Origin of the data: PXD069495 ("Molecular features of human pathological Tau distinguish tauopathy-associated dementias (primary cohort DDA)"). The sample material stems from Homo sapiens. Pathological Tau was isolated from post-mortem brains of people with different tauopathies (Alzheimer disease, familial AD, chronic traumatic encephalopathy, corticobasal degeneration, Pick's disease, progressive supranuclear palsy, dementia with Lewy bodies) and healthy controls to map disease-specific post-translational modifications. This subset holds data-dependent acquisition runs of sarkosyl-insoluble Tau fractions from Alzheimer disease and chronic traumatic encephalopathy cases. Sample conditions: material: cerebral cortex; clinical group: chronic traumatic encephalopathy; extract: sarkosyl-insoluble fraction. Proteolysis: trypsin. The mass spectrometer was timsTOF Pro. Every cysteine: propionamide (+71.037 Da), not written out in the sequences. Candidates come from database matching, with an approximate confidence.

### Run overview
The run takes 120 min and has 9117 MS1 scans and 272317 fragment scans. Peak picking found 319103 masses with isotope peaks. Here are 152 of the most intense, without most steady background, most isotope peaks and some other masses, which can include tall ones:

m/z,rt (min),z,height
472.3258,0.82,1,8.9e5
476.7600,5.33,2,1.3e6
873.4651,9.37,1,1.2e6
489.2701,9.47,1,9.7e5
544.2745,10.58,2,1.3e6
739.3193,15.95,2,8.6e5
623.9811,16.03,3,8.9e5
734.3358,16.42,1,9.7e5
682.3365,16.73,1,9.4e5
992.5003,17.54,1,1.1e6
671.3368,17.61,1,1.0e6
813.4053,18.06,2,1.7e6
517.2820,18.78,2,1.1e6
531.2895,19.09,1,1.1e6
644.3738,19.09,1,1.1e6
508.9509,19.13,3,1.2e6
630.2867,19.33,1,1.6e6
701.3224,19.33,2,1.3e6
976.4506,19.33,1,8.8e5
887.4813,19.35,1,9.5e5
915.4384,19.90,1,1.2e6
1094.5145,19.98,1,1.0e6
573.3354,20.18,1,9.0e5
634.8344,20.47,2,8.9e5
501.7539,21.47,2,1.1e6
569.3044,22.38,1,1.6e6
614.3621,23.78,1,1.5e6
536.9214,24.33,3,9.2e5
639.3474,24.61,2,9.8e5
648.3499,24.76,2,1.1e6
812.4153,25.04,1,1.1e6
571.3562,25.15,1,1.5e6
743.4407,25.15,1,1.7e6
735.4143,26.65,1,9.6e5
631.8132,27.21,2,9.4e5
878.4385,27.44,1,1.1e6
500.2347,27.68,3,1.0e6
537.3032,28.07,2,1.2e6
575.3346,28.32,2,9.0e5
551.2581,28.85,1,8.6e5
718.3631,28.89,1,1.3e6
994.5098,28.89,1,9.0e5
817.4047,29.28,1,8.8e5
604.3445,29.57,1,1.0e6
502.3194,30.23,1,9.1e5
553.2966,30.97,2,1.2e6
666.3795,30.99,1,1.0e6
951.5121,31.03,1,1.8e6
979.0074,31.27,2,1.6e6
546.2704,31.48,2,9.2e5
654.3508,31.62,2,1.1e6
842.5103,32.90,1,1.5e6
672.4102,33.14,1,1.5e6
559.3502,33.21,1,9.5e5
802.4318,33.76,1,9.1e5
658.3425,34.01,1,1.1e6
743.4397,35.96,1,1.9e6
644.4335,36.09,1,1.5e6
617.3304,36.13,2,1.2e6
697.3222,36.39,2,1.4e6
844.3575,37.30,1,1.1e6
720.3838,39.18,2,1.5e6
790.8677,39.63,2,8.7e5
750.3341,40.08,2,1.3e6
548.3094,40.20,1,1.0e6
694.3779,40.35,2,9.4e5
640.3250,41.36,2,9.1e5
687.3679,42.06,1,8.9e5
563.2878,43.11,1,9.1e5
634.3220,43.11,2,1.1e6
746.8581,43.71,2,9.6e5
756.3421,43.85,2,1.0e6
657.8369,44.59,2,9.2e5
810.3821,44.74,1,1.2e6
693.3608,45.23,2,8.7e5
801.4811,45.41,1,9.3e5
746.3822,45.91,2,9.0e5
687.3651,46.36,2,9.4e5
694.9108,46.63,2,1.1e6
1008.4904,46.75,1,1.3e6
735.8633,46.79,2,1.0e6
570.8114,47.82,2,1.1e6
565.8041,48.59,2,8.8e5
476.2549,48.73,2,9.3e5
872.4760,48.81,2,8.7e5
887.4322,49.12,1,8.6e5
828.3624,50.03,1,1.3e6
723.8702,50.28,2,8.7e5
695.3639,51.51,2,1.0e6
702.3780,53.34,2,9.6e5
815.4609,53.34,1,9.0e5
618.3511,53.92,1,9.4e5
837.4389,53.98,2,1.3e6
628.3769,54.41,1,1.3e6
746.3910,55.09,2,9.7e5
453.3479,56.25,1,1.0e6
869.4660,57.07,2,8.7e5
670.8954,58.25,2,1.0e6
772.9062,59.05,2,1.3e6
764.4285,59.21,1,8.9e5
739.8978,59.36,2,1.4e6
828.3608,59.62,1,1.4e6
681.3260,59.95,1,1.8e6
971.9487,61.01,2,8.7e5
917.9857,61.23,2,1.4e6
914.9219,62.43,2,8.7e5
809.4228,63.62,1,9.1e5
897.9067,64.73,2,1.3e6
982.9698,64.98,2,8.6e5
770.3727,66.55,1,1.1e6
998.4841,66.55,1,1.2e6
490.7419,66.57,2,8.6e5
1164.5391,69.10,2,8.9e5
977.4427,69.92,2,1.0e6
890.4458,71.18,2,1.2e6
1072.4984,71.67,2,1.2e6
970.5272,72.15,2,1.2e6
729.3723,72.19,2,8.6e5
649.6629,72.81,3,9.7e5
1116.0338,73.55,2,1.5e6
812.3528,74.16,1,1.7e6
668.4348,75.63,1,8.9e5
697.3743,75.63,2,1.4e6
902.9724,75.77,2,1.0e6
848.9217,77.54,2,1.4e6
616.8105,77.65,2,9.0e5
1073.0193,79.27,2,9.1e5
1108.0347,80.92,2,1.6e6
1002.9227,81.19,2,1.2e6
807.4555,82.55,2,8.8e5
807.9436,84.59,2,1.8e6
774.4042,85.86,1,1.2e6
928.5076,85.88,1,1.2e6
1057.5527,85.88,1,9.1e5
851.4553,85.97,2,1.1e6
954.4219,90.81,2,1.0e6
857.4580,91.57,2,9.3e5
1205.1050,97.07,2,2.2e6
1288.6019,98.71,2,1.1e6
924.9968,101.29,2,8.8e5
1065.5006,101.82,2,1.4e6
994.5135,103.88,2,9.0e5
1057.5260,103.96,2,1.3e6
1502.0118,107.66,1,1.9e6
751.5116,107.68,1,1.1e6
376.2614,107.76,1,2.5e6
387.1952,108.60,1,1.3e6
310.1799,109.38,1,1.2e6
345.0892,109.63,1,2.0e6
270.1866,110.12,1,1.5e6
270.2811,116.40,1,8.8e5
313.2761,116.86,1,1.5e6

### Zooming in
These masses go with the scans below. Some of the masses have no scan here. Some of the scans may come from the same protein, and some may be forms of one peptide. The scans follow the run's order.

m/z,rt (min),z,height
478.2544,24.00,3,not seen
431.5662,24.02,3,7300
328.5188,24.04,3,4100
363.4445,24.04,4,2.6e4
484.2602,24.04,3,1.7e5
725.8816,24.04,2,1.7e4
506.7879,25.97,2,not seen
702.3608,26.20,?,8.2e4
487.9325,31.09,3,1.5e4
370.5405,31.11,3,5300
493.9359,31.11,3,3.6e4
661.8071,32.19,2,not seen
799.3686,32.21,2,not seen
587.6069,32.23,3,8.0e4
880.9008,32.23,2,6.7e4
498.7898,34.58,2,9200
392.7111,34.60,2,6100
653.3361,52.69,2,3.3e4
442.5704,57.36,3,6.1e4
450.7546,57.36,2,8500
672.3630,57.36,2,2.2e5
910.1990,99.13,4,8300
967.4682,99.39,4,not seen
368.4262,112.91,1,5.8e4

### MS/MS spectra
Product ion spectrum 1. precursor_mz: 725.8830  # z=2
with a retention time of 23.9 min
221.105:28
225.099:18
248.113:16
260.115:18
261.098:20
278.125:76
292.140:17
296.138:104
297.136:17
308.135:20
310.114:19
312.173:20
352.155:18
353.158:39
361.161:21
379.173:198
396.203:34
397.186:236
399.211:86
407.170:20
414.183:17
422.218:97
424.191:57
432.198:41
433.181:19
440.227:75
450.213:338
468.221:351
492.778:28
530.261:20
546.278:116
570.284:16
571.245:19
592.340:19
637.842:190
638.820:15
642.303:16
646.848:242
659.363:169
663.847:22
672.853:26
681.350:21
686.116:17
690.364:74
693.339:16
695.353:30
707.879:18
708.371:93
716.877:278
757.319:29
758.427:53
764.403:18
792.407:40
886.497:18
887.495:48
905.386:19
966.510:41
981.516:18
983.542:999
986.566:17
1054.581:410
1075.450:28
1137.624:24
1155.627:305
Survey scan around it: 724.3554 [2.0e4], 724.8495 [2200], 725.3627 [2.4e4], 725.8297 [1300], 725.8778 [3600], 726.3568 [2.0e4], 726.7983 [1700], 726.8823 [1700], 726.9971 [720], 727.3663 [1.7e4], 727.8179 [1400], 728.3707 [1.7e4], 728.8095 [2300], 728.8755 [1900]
First choice: ASHTAPQVLFSHR (0.99)
Fragment matches: 225.099: internal SH; 278.125: b3-H2O; 296.138: b3; 379.173: b4-H2O; 397.186: b4; 399.211: y3; 440.227: a5; 450.213: b5-H2O; 468.221: b5; 546.278: y4; 637.842: y11-H2O++; 638.820: b12++; 646.848: y11++; 659.363: y5; 681.350: y12-H2O++; 690.364: y12++; 693.339: b7; 716.877: precursor-H2O++; 758.427: y6; 764.403: a8; 792.407: b8; 886.497: y7; 966.510: y8-NH3; 983.542: y8; 1054.581: y9; 1137.624: y10-H2O; 1155.627: y10

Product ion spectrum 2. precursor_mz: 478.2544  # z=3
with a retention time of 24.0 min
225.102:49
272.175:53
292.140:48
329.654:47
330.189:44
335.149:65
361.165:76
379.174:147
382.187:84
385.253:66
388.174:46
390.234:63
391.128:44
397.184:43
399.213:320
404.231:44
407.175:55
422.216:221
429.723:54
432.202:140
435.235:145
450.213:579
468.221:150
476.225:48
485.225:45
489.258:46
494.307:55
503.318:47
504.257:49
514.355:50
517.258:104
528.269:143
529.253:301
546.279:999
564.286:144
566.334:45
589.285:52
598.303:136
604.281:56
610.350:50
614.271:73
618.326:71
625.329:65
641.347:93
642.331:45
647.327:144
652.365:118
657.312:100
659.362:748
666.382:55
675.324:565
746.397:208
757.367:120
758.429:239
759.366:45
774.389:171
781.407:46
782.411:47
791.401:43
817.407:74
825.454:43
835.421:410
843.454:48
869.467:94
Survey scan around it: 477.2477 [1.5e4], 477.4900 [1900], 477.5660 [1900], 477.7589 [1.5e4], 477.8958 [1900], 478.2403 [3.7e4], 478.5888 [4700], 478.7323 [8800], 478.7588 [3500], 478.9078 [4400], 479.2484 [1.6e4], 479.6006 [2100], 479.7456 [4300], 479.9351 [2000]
First choice: unassigned

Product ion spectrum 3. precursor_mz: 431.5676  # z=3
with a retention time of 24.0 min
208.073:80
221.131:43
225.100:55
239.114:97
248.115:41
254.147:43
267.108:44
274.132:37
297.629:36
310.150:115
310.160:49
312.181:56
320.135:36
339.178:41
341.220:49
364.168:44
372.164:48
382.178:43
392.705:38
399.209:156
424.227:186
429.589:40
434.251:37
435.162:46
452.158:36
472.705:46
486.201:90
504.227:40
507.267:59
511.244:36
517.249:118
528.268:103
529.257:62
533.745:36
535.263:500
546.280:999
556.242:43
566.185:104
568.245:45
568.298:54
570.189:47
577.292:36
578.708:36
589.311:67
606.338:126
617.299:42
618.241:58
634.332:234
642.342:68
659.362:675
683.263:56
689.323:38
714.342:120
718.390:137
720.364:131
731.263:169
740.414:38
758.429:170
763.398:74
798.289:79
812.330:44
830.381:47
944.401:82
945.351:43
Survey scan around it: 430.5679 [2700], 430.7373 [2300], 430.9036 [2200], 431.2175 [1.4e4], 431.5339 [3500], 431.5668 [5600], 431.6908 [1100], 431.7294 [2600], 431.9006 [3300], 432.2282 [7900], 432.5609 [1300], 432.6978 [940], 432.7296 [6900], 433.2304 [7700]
Compared with scan 1, the neutral mass is about 158.07 Da lighter. The two peak together, so the shorter may have broken off the longer in the ion source. Recurring here: that scan's y3, y4, y5 and y6. Moved by the same mass: that scan's b4 to 239.114 (b2 here), b5 to 310.150 (b3 here), b7 to 535.263 (b5 here), b8 to 634.332 (b6 here).
First choice: HTAPQVLFSHR (0.99)
Fragment matches: 225.100: internal SH; 239.114: b2; 310.150: b3; 312.181: y2; 341.220: internal QVL; 372.164: internal FSH; 382.178: y3-NH3; 399.209: y3; 507.267: a5; 517.249: b5-H2O; 528.268: y4-H2O; 529.257: y4-NH3; 535.263: b5; 546.280: y4; 606.338: a6; 617.299: b6-NH3; 634.332: b6; 642.342: y5-NH3; 659.362: y5; 740.414: y6-H2O; 758.429: y6

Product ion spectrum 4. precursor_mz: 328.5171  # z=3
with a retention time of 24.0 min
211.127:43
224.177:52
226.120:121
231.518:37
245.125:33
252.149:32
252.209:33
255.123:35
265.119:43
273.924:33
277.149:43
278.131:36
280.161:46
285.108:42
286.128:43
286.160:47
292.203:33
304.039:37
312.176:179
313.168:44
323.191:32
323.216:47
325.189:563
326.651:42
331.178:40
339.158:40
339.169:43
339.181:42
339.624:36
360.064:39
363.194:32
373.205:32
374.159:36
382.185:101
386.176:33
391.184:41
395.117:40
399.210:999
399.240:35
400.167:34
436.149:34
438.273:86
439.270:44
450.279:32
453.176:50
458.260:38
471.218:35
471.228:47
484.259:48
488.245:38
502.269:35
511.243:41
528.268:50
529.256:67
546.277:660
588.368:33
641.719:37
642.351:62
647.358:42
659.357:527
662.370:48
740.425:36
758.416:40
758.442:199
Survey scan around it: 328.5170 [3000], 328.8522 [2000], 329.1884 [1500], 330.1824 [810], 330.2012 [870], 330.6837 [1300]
Against scan 3, the neutral mass is about 309.15 Da lighter. The two peak together, so the shorter may have broken off the longer in the ion source. Recurring here: that scan's y2, y3, y4, y5 and y6. Moved by the same mass: that scan's b6 to 325.189 (b3 here).
First choice: PQVLFSHR (0.98)
Fragment matches: 226.120: b2; 312.176: y2; 325.189: b3; 382.185: y3-NH3; 399.210: y3; 438.273: b4; 528.268: y4-H2O; 529.256: y4-NH3; 546.277: y4; 659.357: y5; 740.425: y6-H2O; 758.442: y6

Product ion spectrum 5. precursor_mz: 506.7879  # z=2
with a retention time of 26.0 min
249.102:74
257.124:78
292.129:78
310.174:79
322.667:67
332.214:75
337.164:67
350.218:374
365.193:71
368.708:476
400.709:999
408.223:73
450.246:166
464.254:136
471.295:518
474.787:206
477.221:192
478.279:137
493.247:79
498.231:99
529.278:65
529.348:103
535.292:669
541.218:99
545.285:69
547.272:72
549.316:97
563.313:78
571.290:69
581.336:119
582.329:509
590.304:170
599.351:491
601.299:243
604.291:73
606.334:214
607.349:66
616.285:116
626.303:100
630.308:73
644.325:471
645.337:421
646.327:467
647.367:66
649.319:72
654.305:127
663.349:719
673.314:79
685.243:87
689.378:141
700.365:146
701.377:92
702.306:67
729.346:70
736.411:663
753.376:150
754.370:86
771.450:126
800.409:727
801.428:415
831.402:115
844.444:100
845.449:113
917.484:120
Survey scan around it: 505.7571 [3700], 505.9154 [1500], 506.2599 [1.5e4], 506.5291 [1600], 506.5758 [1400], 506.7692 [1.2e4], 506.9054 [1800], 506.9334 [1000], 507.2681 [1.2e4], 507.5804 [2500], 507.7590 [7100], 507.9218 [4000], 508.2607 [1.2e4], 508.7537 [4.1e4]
First choice: IVHQAGM(ox)LK (0.99)
Fragment matches: 257.124: internal QAG; 332.214: b3-H2O; 337.164: internal HQA; 350.218: b3; 365.193: internal VHQ; 368.708: y7-CH4SO++; 400.709: y7++; 450.246: y8++; 464.254: y4; 471.295: y5-CH4SO; 474.787: precursor-CH4SO++; 478.279: b4; 535.292: y5; 549.316: b5; 599.351: y6-CH4SO; 606.334: b6; 646.327: y6-NH3; 663.349: y6; 689.378: b7-CH4SO; 736.411: y7-CH4SO; 753.376: b7; 800.409: y7

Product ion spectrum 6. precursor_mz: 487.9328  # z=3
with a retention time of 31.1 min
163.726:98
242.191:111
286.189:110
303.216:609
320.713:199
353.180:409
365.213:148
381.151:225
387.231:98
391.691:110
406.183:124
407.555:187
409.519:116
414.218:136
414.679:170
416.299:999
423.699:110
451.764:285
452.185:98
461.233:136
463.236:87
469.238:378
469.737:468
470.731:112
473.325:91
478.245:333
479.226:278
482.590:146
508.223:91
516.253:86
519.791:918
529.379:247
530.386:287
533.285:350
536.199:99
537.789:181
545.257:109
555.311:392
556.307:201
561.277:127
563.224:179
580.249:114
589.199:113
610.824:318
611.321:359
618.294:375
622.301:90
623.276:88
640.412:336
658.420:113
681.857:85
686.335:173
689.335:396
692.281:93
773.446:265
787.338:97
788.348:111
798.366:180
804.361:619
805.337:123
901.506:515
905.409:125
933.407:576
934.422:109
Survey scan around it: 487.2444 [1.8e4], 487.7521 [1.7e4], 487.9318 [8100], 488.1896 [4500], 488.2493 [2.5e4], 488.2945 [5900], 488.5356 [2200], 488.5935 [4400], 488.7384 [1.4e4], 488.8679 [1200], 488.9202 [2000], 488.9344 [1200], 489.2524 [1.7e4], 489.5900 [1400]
First choice: (pyro)-ELQAHGADELLKR (0.75)
Fragment matches: 286.189: y2-NH3; 303.216: y2; 320.713: y5-H2O++; 353.180: b3; 381.151: internal HGAD; 387.231: y6++; 416.299: y3; 519.791: y9++; 529.379: y4; 533.285: a5; 555.311: y10++; 561.277: b5; 610.824: y11-NH3++; 611.321: y11-NH3++ iso1; 618.294: b6; 640.412: y5-H2O; 658.420: y5; 689.335: b7; 773.446: y6; 787.338: b8-NH3; 804.361: b8; 901.506: y8; 905.409: a9; 933.407: b9

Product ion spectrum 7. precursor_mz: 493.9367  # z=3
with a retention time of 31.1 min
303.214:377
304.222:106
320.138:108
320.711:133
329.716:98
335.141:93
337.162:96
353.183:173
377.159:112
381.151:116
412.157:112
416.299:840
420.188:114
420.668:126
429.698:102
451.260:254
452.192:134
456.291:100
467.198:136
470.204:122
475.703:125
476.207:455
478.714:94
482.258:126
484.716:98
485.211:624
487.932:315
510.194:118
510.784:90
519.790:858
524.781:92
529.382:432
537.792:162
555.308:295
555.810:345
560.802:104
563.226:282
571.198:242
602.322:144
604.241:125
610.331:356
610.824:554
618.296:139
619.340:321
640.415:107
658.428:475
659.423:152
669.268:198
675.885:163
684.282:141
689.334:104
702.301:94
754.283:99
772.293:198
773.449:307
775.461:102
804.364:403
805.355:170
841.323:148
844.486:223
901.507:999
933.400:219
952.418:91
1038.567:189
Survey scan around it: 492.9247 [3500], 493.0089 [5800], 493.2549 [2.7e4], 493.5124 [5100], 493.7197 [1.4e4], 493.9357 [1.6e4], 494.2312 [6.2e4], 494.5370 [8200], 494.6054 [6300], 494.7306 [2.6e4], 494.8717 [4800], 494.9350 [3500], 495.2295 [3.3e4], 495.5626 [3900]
First choice: ELQAHGADELLKR (0.99)
Fragment matches: 303.214: y2; 320.711: y5-H2O++; 329.716: y5++; 337.162: internal QAH; 353.183: b3-H2O; 381.151: internal HGAD; 416.299: y3; 451.260: y8++; 467.198: b9-H2O++; 476.207: b9++; 487.932: precursor-H2O+++; 510.784: y9-H2O++; 519.790: y9++; 529.382: y4; 555.308: y10++; 555.810: y10++ iso1; 610.331: y11-H2O++; 610.824: y11-NH3++; 618.296: b6-H2O; 619.340: y11++; 640.415: y5-H2O; 658.428: y5; 675.885: y12++; 689.334: b7-H2O; 773.449: y6; 804.364: b8-H2O; 805.355: b8-NH3; 844.486: y7; 901.507: y8; 933.400: b9-H2O; 1038.567: y9

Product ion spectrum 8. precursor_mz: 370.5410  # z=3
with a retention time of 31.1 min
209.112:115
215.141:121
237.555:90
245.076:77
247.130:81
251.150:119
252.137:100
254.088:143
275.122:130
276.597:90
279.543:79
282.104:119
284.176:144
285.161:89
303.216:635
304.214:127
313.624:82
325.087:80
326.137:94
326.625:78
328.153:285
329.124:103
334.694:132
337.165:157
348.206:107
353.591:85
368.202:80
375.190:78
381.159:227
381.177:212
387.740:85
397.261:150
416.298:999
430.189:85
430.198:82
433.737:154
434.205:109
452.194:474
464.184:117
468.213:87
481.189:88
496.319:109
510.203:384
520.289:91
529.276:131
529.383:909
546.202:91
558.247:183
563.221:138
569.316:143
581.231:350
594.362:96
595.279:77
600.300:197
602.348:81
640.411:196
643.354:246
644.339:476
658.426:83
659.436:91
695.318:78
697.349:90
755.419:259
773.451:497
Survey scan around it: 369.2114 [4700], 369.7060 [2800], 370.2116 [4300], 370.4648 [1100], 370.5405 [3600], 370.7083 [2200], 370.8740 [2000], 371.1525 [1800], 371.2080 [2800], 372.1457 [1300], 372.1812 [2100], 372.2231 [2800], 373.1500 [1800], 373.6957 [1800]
Relative to scan 7, the neutral mass is about 370.19 Da lighter. The two peak together, so the shorter may have broken off the longer in the ion source. Shared peaks include scan 7's y2, y3, y4, y5 and y6.
First choice: AHGADELLKR (0.98)
Fragment matches: 303.216: y2; 337.165: b4; 416.298: y3; 452.194: b5; 529.383: y4; 563.221: b6-H2O; 581.231: b6; 640.411: y5-H2O; 658.426: y5; 773.451: y6

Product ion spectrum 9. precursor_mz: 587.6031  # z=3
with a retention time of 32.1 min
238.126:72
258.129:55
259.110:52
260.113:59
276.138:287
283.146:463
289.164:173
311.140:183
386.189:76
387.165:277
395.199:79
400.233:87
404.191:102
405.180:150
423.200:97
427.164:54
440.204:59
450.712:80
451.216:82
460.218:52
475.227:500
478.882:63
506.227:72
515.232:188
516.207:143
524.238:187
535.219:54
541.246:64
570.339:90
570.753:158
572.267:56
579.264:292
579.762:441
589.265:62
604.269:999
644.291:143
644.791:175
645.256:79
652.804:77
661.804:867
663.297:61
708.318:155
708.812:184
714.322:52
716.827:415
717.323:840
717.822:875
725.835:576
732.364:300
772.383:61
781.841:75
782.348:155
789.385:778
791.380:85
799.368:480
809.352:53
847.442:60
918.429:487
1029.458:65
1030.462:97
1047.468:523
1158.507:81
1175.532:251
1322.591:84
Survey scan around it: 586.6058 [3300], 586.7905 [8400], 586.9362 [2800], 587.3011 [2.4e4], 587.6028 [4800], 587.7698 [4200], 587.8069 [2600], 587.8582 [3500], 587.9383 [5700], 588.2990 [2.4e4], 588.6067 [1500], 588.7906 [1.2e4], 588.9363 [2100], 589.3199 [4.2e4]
First choice: YFQFQEEGKEGENR (0.99)
Fragment matches: 283.146: a2; 289.164: y2; 311.140: b2; 386.189: y7-H2O++; 387.165: internal FQE-H2O; 395.199: y7++; 404.191: internal QFQ; 405.180: internal FQE; 450.712: y8-H2O++; 451.216: y8-H2O++ iso1; 475.227: y4; 515.232: y9-H2O++; 524.238: y9++; 570.753: b9-NH3++; 579.264: b9++; 579.762: y10-NH3++; 604.269: y5; 652.804: y11-H2O++; 661.804: y11++; 663.297: b11-H2O++; 714.322: b5; 716.827: y12-H2O++; 717.323: y12-NH3++; 717.822: y12-NH3++ iso1; 725.835: y12++; 732.364: y6; 789.385: y7; 799.368: y13++; 918.429: y8; 1029.458: y9-H2O; 1047.468: y9; 1158.507: y10-NH3; 1175.532: y10; 1322.591: y11

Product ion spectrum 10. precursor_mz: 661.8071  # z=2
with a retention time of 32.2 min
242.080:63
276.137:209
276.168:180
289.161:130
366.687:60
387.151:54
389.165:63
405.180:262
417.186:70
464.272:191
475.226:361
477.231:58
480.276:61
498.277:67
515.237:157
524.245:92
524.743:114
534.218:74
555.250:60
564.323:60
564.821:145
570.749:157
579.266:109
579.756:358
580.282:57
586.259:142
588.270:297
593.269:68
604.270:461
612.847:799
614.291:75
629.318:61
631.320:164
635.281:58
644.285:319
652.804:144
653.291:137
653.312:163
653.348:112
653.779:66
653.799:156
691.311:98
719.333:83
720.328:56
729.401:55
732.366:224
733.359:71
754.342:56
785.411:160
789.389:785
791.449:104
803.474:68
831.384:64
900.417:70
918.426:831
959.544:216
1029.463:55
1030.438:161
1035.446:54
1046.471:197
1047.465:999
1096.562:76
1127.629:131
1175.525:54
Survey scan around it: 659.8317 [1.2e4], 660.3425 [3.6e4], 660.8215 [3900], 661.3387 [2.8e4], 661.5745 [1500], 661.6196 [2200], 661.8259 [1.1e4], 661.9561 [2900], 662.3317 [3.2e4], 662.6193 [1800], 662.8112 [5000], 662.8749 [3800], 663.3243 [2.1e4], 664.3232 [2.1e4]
Compared with scan 9, the neutral mass is about 438.19 Da lighter. The peaks in common include that scan's y4, y5, y6, y7, y8, y9, y9++ and y10. Shifted by that mass: scan 9's b5 to 276.137 (b2 here).
First choice: FQEEGKEGENR (0.99)
Fragment matches: 276.137: b2; 289.161: y2; 366.687: y6++; 387.151: internal QEE; 405.180: b3; 475.226: y4; 515.237: y9-H2O++; 524.245: y9++; 524.743: y9++ iso1; 534.218: b4; 579.266: y10-H2O++; 579.756: y10-NH3++; 586.259: y5-H2O; 588.270: y10++; 604.270: y5; 652.804: precursor-H2O++; 653.291: precursor-NH3++; 653.312: precursor-H2O++ iso1; 719.333: b6; 732.366: y6; 789.389: y7; 900.417: y8-H2O; 918.426: y8; 1029.463: y9-H2O; 1030.438: y9-NH3; 1047.465: y9; 1175.525: y10

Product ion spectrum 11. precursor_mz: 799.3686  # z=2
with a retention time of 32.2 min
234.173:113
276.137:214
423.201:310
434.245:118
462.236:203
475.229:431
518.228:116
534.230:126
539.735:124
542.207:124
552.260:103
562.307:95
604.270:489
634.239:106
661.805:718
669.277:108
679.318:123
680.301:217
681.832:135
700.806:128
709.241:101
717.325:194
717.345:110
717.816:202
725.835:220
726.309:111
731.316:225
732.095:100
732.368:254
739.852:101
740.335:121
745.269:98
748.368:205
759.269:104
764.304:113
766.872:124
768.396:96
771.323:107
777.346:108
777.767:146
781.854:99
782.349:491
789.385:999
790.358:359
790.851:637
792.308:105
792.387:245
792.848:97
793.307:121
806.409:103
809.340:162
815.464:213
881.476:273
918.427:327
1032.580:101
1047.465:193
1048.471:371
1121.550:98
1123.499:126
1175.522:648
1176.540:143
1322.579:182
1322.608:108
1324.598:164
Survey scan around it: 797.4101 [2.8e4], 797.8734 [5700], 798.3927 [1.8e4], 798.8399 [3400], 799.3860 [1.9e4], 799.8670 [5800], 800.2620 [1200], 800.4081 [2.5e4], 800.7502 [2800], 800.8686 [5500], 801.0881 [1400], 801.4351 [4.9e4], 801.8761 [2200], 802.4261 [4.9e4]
Against scan 9, the neutral mass is about 163.06 Da lighter. Shared peaks include that scan's y6, y7, y8, y9, y10, y11, y11++ and y12++.
First choice: FQFQEEGKEGENR (0.99)
Fragment matches: 276.137: b2; 423.201: b3; 475.229: y4; 534.230: b4-NH3; 604.270: y5; 661.805: y11++; 680.301: b5; 717.325: y12-NH3++; 725.835: y12++; 732.368: y6; 789.385: y7; 790.358: precursor-H2O++; 790.851: precursor-NH3++; 792.308: b6-NH3; 809.340: b6; 918.427: y8; 1047.465: y9; 1123.499: b9; 1175.522: y10; 1322.608: y11

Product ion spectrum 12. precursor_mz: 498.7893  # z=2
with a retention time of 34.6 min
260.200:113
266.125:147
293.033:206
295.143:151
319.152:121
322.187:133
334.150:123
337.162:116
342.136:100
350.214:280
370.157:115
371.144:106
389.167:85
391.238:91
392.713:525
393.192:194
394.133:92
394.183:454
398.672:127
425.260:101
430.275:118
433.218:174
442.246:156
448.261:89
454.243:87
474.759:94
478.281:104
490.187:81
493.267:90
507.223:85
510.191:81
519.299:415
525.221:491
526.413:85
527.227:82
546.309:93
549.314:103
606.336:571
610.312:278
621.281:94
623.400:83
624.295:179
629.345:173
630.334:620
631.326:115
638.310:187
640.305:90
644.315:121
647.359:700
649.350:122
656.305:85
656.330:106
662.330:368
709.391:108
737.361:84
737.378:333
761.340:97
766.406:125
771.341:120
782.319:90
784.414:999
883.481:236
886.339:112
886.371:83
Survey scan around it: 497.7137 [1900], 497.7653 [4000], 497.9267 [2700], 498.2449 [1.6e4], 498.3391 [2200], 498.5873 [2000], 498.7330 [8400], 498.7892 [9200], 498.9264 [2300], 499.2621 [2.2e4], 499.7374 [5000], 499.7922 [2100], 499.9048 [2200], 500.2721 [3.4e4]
Compared with scan 5, this peptide measures about 16.00 Da lighter. Shared peaks include scan 5's b3, b4, b5 and b6. Shifted by that mass: scan 5's b7 to 737.378, y4 to 448.261, y5 to 519.299, y6 to 647.359, y7 to 784.414.
First choice: IVHQAGMLK (0.99)
Fragment matches: 260.200: y2; 266.125: internal HQ; 337.162: internal HQA; 350.214: b3; 391.238: y3; 392.713: y7++; 394.183: internal HQAG; 442.246: y8++; 448.261: y4; 478.281: b4; 519.299: y5; 549.314: b5; 606.336: b6; 630.334: y6-NH3; 647.359: y6; 737.378: b7; 784.414: y7; 883.481: y8

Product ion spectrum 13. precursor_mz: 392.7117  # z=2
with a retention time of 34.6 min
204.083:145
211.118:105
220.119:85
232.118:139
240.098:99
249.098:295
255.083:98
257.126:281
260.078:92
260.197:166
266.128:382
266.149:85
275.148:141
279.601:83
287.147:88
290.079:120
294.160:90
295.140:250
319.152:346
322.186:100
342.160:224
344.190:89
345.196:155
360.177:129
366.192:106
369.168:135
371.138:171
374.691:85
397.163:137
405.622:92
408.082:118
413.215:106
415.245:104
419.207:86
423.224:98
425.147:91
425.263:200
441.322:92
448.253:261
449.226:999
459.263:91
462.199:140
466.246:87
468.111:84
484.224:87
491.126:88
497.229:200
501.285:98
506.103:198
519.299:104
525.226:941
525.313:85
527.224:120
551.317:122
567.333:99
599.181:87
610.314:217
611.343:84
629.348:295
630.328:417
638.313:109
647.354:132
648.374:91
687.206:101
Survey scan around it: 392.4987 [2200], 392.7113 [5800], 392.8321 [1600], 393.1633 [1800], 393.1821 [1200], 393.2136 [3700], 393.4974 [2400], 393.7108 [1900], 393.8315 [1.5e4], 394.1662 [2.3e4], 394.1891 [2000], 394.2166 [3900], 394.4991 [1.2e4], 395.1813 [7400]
Against scan 12, this peptide measures about 212.16 Da lighter. The two peak together, so the shorter may have broken off the longer in the ion source. The peaks in common include that scan's y2, y4, y5 and y6. Shifted by that mass: scan 12's b4 to 266.128 (b2 here), b7 to 525.226 (b5 here).
First choice: HQAGMLK (0.95)
Fragment matches: 249.098: b2-NH3; 257.126: internal QAG; 260.197: y2; 266.128: b2; 319.152: b3-H2O; 448.253: y4; 497.229: a5; 519.299: y5; 525.226: b5; 610.314: a6; 630.328: y6-NH3; 638.313: b6; 647.354: y6

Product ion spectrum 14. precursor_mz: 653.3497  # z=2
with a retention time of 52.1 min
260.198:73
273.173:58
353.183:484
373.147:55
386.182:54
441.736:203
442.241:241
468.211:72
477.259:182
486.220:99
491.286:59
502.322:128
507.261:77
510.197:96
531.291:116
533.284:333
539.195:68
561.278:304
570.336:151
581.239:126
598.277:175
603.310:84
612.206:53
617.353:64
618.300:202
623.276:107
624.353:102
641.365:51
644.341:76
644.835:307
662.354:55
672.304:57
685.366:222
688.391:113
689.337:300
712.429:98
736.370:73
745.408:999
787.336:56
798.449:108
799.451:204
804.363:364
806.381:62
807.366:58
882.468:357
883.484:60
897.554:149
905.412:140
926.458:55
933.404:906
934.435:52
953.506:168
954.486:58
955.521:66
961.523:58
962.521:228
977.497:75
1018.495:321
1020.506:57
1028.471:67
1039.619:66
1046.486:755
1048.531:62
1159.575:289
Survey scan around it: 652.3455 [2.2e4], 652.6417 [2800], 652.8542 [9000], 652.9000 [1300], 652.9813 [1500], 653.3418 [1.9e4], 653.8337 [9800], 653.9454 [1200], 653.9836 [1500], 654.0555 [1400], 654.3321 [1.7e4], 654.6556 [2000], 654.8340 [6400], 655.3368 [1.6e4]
First choice: (pyro)-ELQAHGADELLK (0.75)
Fragment matches: 260.198: y2; 353.183: b3; 441.736: y8++; 477.259: y9++; 502.322: y4; 533.284: a5; 561.278: b5; 617.353: y5; 618.300: b6; 644.341: precursor-H2O++; 644.835: precursor-NH3++; 672.304: b7-NH3; 688.391: y6; 689.337: b7; 745.408: y7; 787.336: b8-NH3; 804.363: b8; 882.468: y8; 905.412: a9; 933.404: b9; 953.506: y9; 1018.495: a10; 1028.471: b10-H2O; 1046.486: b10; 1159.575: b11

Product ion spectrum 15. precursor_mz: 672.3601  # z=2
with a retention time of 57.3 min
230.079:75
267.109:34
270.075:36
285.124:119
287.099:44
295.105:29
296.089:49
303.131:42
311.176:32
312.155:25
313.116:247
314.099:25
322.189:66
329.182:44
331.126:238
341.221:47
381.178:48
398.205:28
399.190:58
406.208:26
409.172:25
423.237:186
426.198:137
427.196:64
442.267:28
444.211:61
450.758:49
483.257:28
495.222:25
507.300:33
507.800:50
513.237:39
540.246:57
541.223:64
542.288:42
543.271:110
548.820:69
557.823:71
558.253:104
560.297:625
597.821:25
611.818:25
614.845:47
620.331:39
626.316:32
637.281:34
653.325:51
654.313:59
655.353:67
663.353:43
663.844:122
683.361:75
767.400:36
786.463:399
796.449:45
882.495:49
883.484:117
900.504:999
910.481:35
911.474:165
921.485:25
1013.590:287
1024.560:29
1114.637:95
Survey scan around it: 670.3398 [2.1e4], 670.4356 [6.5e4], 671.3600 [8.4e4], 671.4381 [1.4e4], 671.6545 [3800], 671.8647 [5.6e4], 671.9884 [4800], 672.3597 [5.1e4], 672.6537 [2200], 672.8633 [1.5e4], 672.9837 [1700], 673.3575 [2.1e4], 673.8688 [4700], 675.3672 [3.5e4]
First choice: DNTINLIHTFR (0.99)
Fragment matches: 230.079: b2; 303.131: a3; 313.116: b3-H2O; 314.099: b3-NH3; 322.189: y2; 329.182: internal NTI; 331.126: b3; 341.221: internal INL; 406.208: y3-NH3; 423.237: y3; 426.198: b4-H2O; 442.267: internal TINL; 444.211: b4; 450.758: y7++; 507.300: y8++; 540.246: b5-H2O; 541.223: b5-NH3; 542.288: y4-H2O; 543.271: y4-NH3; 548.820: y9-H2O++; 557.823: y9++; 558.253: b5; 560.297: y4; 614.845: y10++; 653.325: b6-H2O; 654.313: b6-NH3; 663.353: precursor-H2O++; 663.844: precursor-NH3++; 767.400: b7-NH3; 786.463: y6; 882.495: y7-H2O; 883.484: y7-NH3; 900.504: y7; 921.485: b8; 1013.590: y8; 1114.637: y9

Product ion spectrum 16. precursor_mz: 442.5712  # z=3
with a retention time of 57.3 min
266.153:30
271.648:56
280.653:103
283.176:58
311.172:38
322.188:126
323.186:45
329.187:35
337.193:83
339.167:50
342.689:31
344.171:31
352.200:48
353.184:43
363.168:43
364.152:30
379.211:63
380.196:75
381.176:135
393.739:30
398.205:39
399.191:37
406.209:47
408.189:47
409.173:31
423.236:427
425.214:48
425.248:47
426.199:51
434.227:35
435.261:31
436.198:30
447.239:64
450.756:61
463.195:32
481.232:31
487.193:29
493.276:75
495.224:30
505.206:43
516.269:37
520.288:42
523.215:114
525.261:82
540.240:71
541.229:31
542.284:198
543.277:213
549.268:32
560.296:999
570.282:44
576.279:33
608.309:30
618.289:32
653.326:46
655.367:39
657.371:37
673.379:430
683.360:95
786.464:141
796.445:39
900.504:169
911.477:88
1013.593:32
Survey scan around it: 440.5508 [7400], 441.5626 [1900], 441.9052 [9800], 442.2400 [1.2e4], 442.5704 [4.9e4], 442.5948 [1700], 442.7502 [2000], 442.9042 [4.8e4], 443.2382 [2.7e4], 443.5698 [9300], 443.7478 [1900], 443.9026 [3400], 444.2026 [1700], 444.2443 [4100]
Against scan 15, this peptide measures about 18.01 Da lighter. Recurring here: that scan's y2, y3, y4, y6, y7, y7++ and y8. Moved by the same mass: scan 15's b4 to 426.199, b5 to 540.240.
First choice: DNT(-h2o)INLIHTFR (0.55) or D(-h2o)NTINLIHTFR (0.35)
Fragment matches, assuming the first: 271.648: y4-H2O++; 280.653: y4++; 311.172: internal NT(-h2o)I; 322.188: y2; 337.193: y5++; 352.200: internal IHT; 393.739: y6++; 398.205: a4; 406.209: y3-NH3; 408.189: b4-H2O; 409.173: b4-NH3; 423.236: y3; 425.214: internal NT(-h2o)IN; 426.199: b4; 450.756: y7++; 523.215: b5-NH3; 540.240: b5; 542.284: y4-H2O; 560.296: y4; 653.326: b6; 655.367: y5-H2O; 673.379: y5; 786.464: y6; 900.504: y7; 1013.593: y8

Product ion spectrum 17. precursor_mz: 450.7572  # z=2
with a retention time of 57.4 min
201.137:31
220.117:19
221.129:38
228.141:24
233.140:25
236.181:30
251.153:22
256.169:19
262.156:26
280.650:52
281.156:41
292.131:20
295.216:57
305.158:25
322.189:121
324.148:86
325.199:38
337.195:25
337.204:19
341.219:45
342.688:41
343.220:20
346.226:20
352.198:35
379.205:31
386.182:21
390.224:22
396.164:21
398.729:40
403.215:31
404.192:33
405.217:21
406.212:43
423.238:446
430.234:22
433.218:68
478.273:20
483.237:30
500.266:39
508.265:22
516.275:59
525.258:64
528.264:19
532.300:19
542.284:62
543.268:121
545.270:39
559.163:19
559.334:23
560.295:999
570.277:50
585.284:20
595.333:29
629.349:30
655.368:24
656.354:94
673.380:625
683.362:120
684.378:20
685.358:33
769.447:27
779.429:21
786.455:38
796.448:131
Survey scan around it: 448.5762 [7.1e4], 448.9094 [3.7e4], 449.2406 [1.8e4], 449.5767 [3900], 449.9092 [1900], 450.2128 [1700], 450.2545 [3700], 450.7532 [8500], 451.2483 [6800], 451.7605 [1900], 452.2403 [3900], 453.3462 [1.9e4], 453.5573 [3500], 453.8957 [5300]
Relative to scan 15, this peptide measures about 443.21 Da lighter. The two peak together, so the shorter may have broken off the longer in the ion source. Shared peaks include scan 15's y2, y3, y4 and y6. Moved by the same mass: that scan's b8 to 478.273 (b4 here).
First choice: NLIHTFR (0.99)
Fragment matches: 251.153: internal IH; 280.650: y4++; 281.156: b5-H2O++; 305.158: y2-NH3; 322.189: y2; 337.195: y5++; 341.219: b3; 352.198: internal IHT; 386.182: internal HTF; 406.212: y3-NH3; 423.238: y3; 478.273: b4; 542.284: y4-H2O; 543.268: y4-NH3; 560.295: y4; 655.368: y5-H2O; 656.354: y5-NH3; 673.380: y5; 769.447: y6-NH3; 786.455: y6

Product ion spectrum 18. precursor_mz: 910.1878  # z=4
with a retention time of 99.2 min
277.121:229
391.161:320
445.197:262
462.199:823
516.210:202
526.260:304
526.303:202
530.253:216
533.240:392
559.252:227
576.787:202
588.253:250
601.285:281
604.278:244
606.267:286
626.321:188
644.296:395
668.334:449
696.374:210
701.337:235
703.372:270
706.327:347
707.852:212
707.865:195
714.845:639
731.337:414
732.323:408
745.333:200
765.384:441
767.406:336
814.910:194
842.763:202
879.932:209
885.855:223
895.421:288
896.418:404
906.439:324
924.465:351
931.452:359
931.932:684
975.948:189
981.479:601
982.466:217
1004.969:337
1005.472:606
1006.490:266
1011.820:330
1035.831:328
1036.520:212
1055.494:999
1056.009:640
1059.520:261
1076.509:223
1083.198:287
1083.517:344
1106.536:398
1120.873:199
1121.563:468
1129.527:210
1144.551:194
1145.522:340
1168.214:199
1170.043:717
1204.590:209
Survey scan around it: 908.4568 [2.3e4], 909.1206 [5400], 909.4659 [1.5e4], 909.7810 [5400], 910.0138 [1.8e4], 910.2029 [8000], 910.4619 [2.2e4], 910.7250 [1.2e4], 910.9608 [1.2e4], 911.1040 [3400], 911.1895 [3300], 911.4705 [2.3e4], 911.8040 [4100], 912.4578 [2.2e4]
First choice: FENAAAGNKPEAVEVTFADFDGVLYHISN(deam)PNGDK (0.35) or FENAAAGNKPEAVEVTFADFDGVLYHISNPN(deam)GDK (0.30)
Fragment matches, assuming the first: 277.121: b2; 391.161: b3; 462.199: b4; 516.210: b5-NH3; 530.253: y5; 533.240: b5; 604.278: b6; 706.327: b14-NH3++; 707.852: y13++; 714.845: b14++; 732.323: y7; 765.384: y14++; 814.910: b16++; 879.932: b17-NH3++; 896.418: y16++; 931.932: y17++; 981.479: b19++; 982.466: y9; 1005.472: y18++; 1035.831: y29+++; 1056.009: y19++; 1059.520: y30+++; 1083.198: y31+++; 1129.527: b11; 1145.522: y10; 1170.043: y21++

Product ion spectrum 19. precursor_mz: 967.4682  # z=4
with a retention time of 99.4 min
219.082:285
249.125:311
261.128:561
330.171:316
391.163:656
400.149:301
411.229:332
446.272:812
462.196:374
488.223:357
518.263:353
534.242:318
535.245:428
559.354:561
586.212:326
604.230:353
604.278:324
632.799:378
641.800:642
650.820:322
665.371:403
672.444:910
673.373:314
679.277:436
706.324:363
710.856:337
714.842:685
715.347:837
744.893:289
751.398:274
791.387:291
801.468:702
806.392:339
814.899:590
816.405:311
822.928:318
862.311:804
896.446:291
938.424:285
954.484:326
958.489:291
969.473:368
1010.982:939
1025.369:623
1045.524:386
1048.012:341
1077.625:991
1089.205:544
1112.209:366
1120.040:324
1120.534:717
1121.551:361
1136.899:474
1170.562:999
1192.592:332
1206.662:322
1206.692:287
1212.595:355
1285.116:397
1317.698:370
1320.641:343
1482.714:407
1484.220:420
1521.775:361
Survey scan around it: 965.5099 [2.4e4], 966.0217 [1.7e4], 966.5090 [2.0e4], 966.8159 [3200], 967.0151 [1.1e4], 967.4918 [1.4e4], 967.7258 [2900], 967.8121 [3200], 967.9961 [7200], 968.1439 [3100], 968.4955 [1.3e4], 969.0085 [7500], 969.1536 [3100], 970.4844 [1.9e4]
First choice: FENAAAGNKPEAVEVTFADFDGVLYHISNPN(deam)GDKTK (0.65) or FENAAAGNKPEAVEVTFADFDGVLYHISN(deam)PNGDKTK (0.10)
Fragment matches, assuming the first: 249.125: a2; 391.163: b3; 462.196: b4; 604.278: b6; 641.800: b13-NH3++; 706.324: b14-NH3++; 714.842: b14++; 715.347: b14++ iso1; 806.392: b16-NH3++; 814.899: b16++; 969.473: b27+++; 1010.982: y18++; 1112.209: y31+++; 1120.040: y20++; 1120.534: y20++ iso1; 1170.562: y21++; 1482.714: y27++

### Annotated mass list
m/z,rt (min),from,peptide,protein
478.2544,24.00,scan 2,unassigned,-
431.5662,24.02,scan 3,HTAPQVLFSHR,ARPC2
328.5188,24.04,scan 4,PQVLFSHR,ARPC2
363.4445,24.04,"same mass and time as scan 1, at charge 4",ASHTAPQVLFSHR,ARPC2
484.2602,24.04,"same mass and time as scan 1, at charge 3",ASHTAPQVLFSHR,ARPC2
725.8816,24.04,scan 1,ASHTAPQVLFSHR,ARPC2
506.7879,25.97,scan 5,IVHQAGM(ox)LK,ARPC2
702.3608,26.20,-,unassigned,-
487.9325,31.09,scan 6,(pyro)-ELQAHGADELLKR (uncertain),"ARPC2, if the peptide is right"
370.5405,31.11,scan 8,AHGADELLKR,ARPC2
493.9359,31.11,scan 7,ELQAHGADELLKR,ARPC2
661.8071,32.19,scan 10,FQEEGKEGENR,ARPC2
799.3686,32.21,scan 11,FQFQEEGKEGENR,ARPC2
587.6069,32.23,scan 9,YFQFQEEGKEGENR,ARPC2
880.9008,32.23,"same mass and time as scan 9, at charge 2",YFQFQEEGKEGENR,ARPC2
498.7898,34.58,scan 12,IVHQAGMLK,ARPC2
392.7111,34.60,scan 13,HQAGMLK,ARPC2
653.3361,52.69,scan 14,(pyro)-ELQAHGADELLK (uncertain),"ARPC2, if the peptide is right"
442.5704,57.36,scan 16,DNT(-h2o)INLIHTFR (site uncertain),ARPC2
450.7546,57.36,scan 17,NLIHTFR,ARPC2
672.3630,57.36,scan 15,DNTINLIHTFR,ARPC2
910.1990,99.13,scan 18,FENAAAGNKPEAVEVTFADFDGVLYHISN(deam)PNGDK (only a guess),"ARPC2, if the peptide is right"
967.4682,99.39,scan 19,FENAAAGNKPEAVEVTFADFDGVLYHISNPN(deam)GDKTK (uncertain),"ARPC2, if the peptide is right"
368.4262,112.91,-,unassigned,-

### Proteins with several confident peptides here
- Scans 1, 3, 4, 5, 7, 8, 9, 10, 11, 12, 13, 15, 16 and 17: 12 peptides of Actin-related protein 2/3 complex subunit 2 (ARPC2, O15144). These scans cover residues 66-78, 109-117, 128-141, 191-203 and 238-248 of its 300 residues. Scans 6, 14, 18 and 19 may belong here too.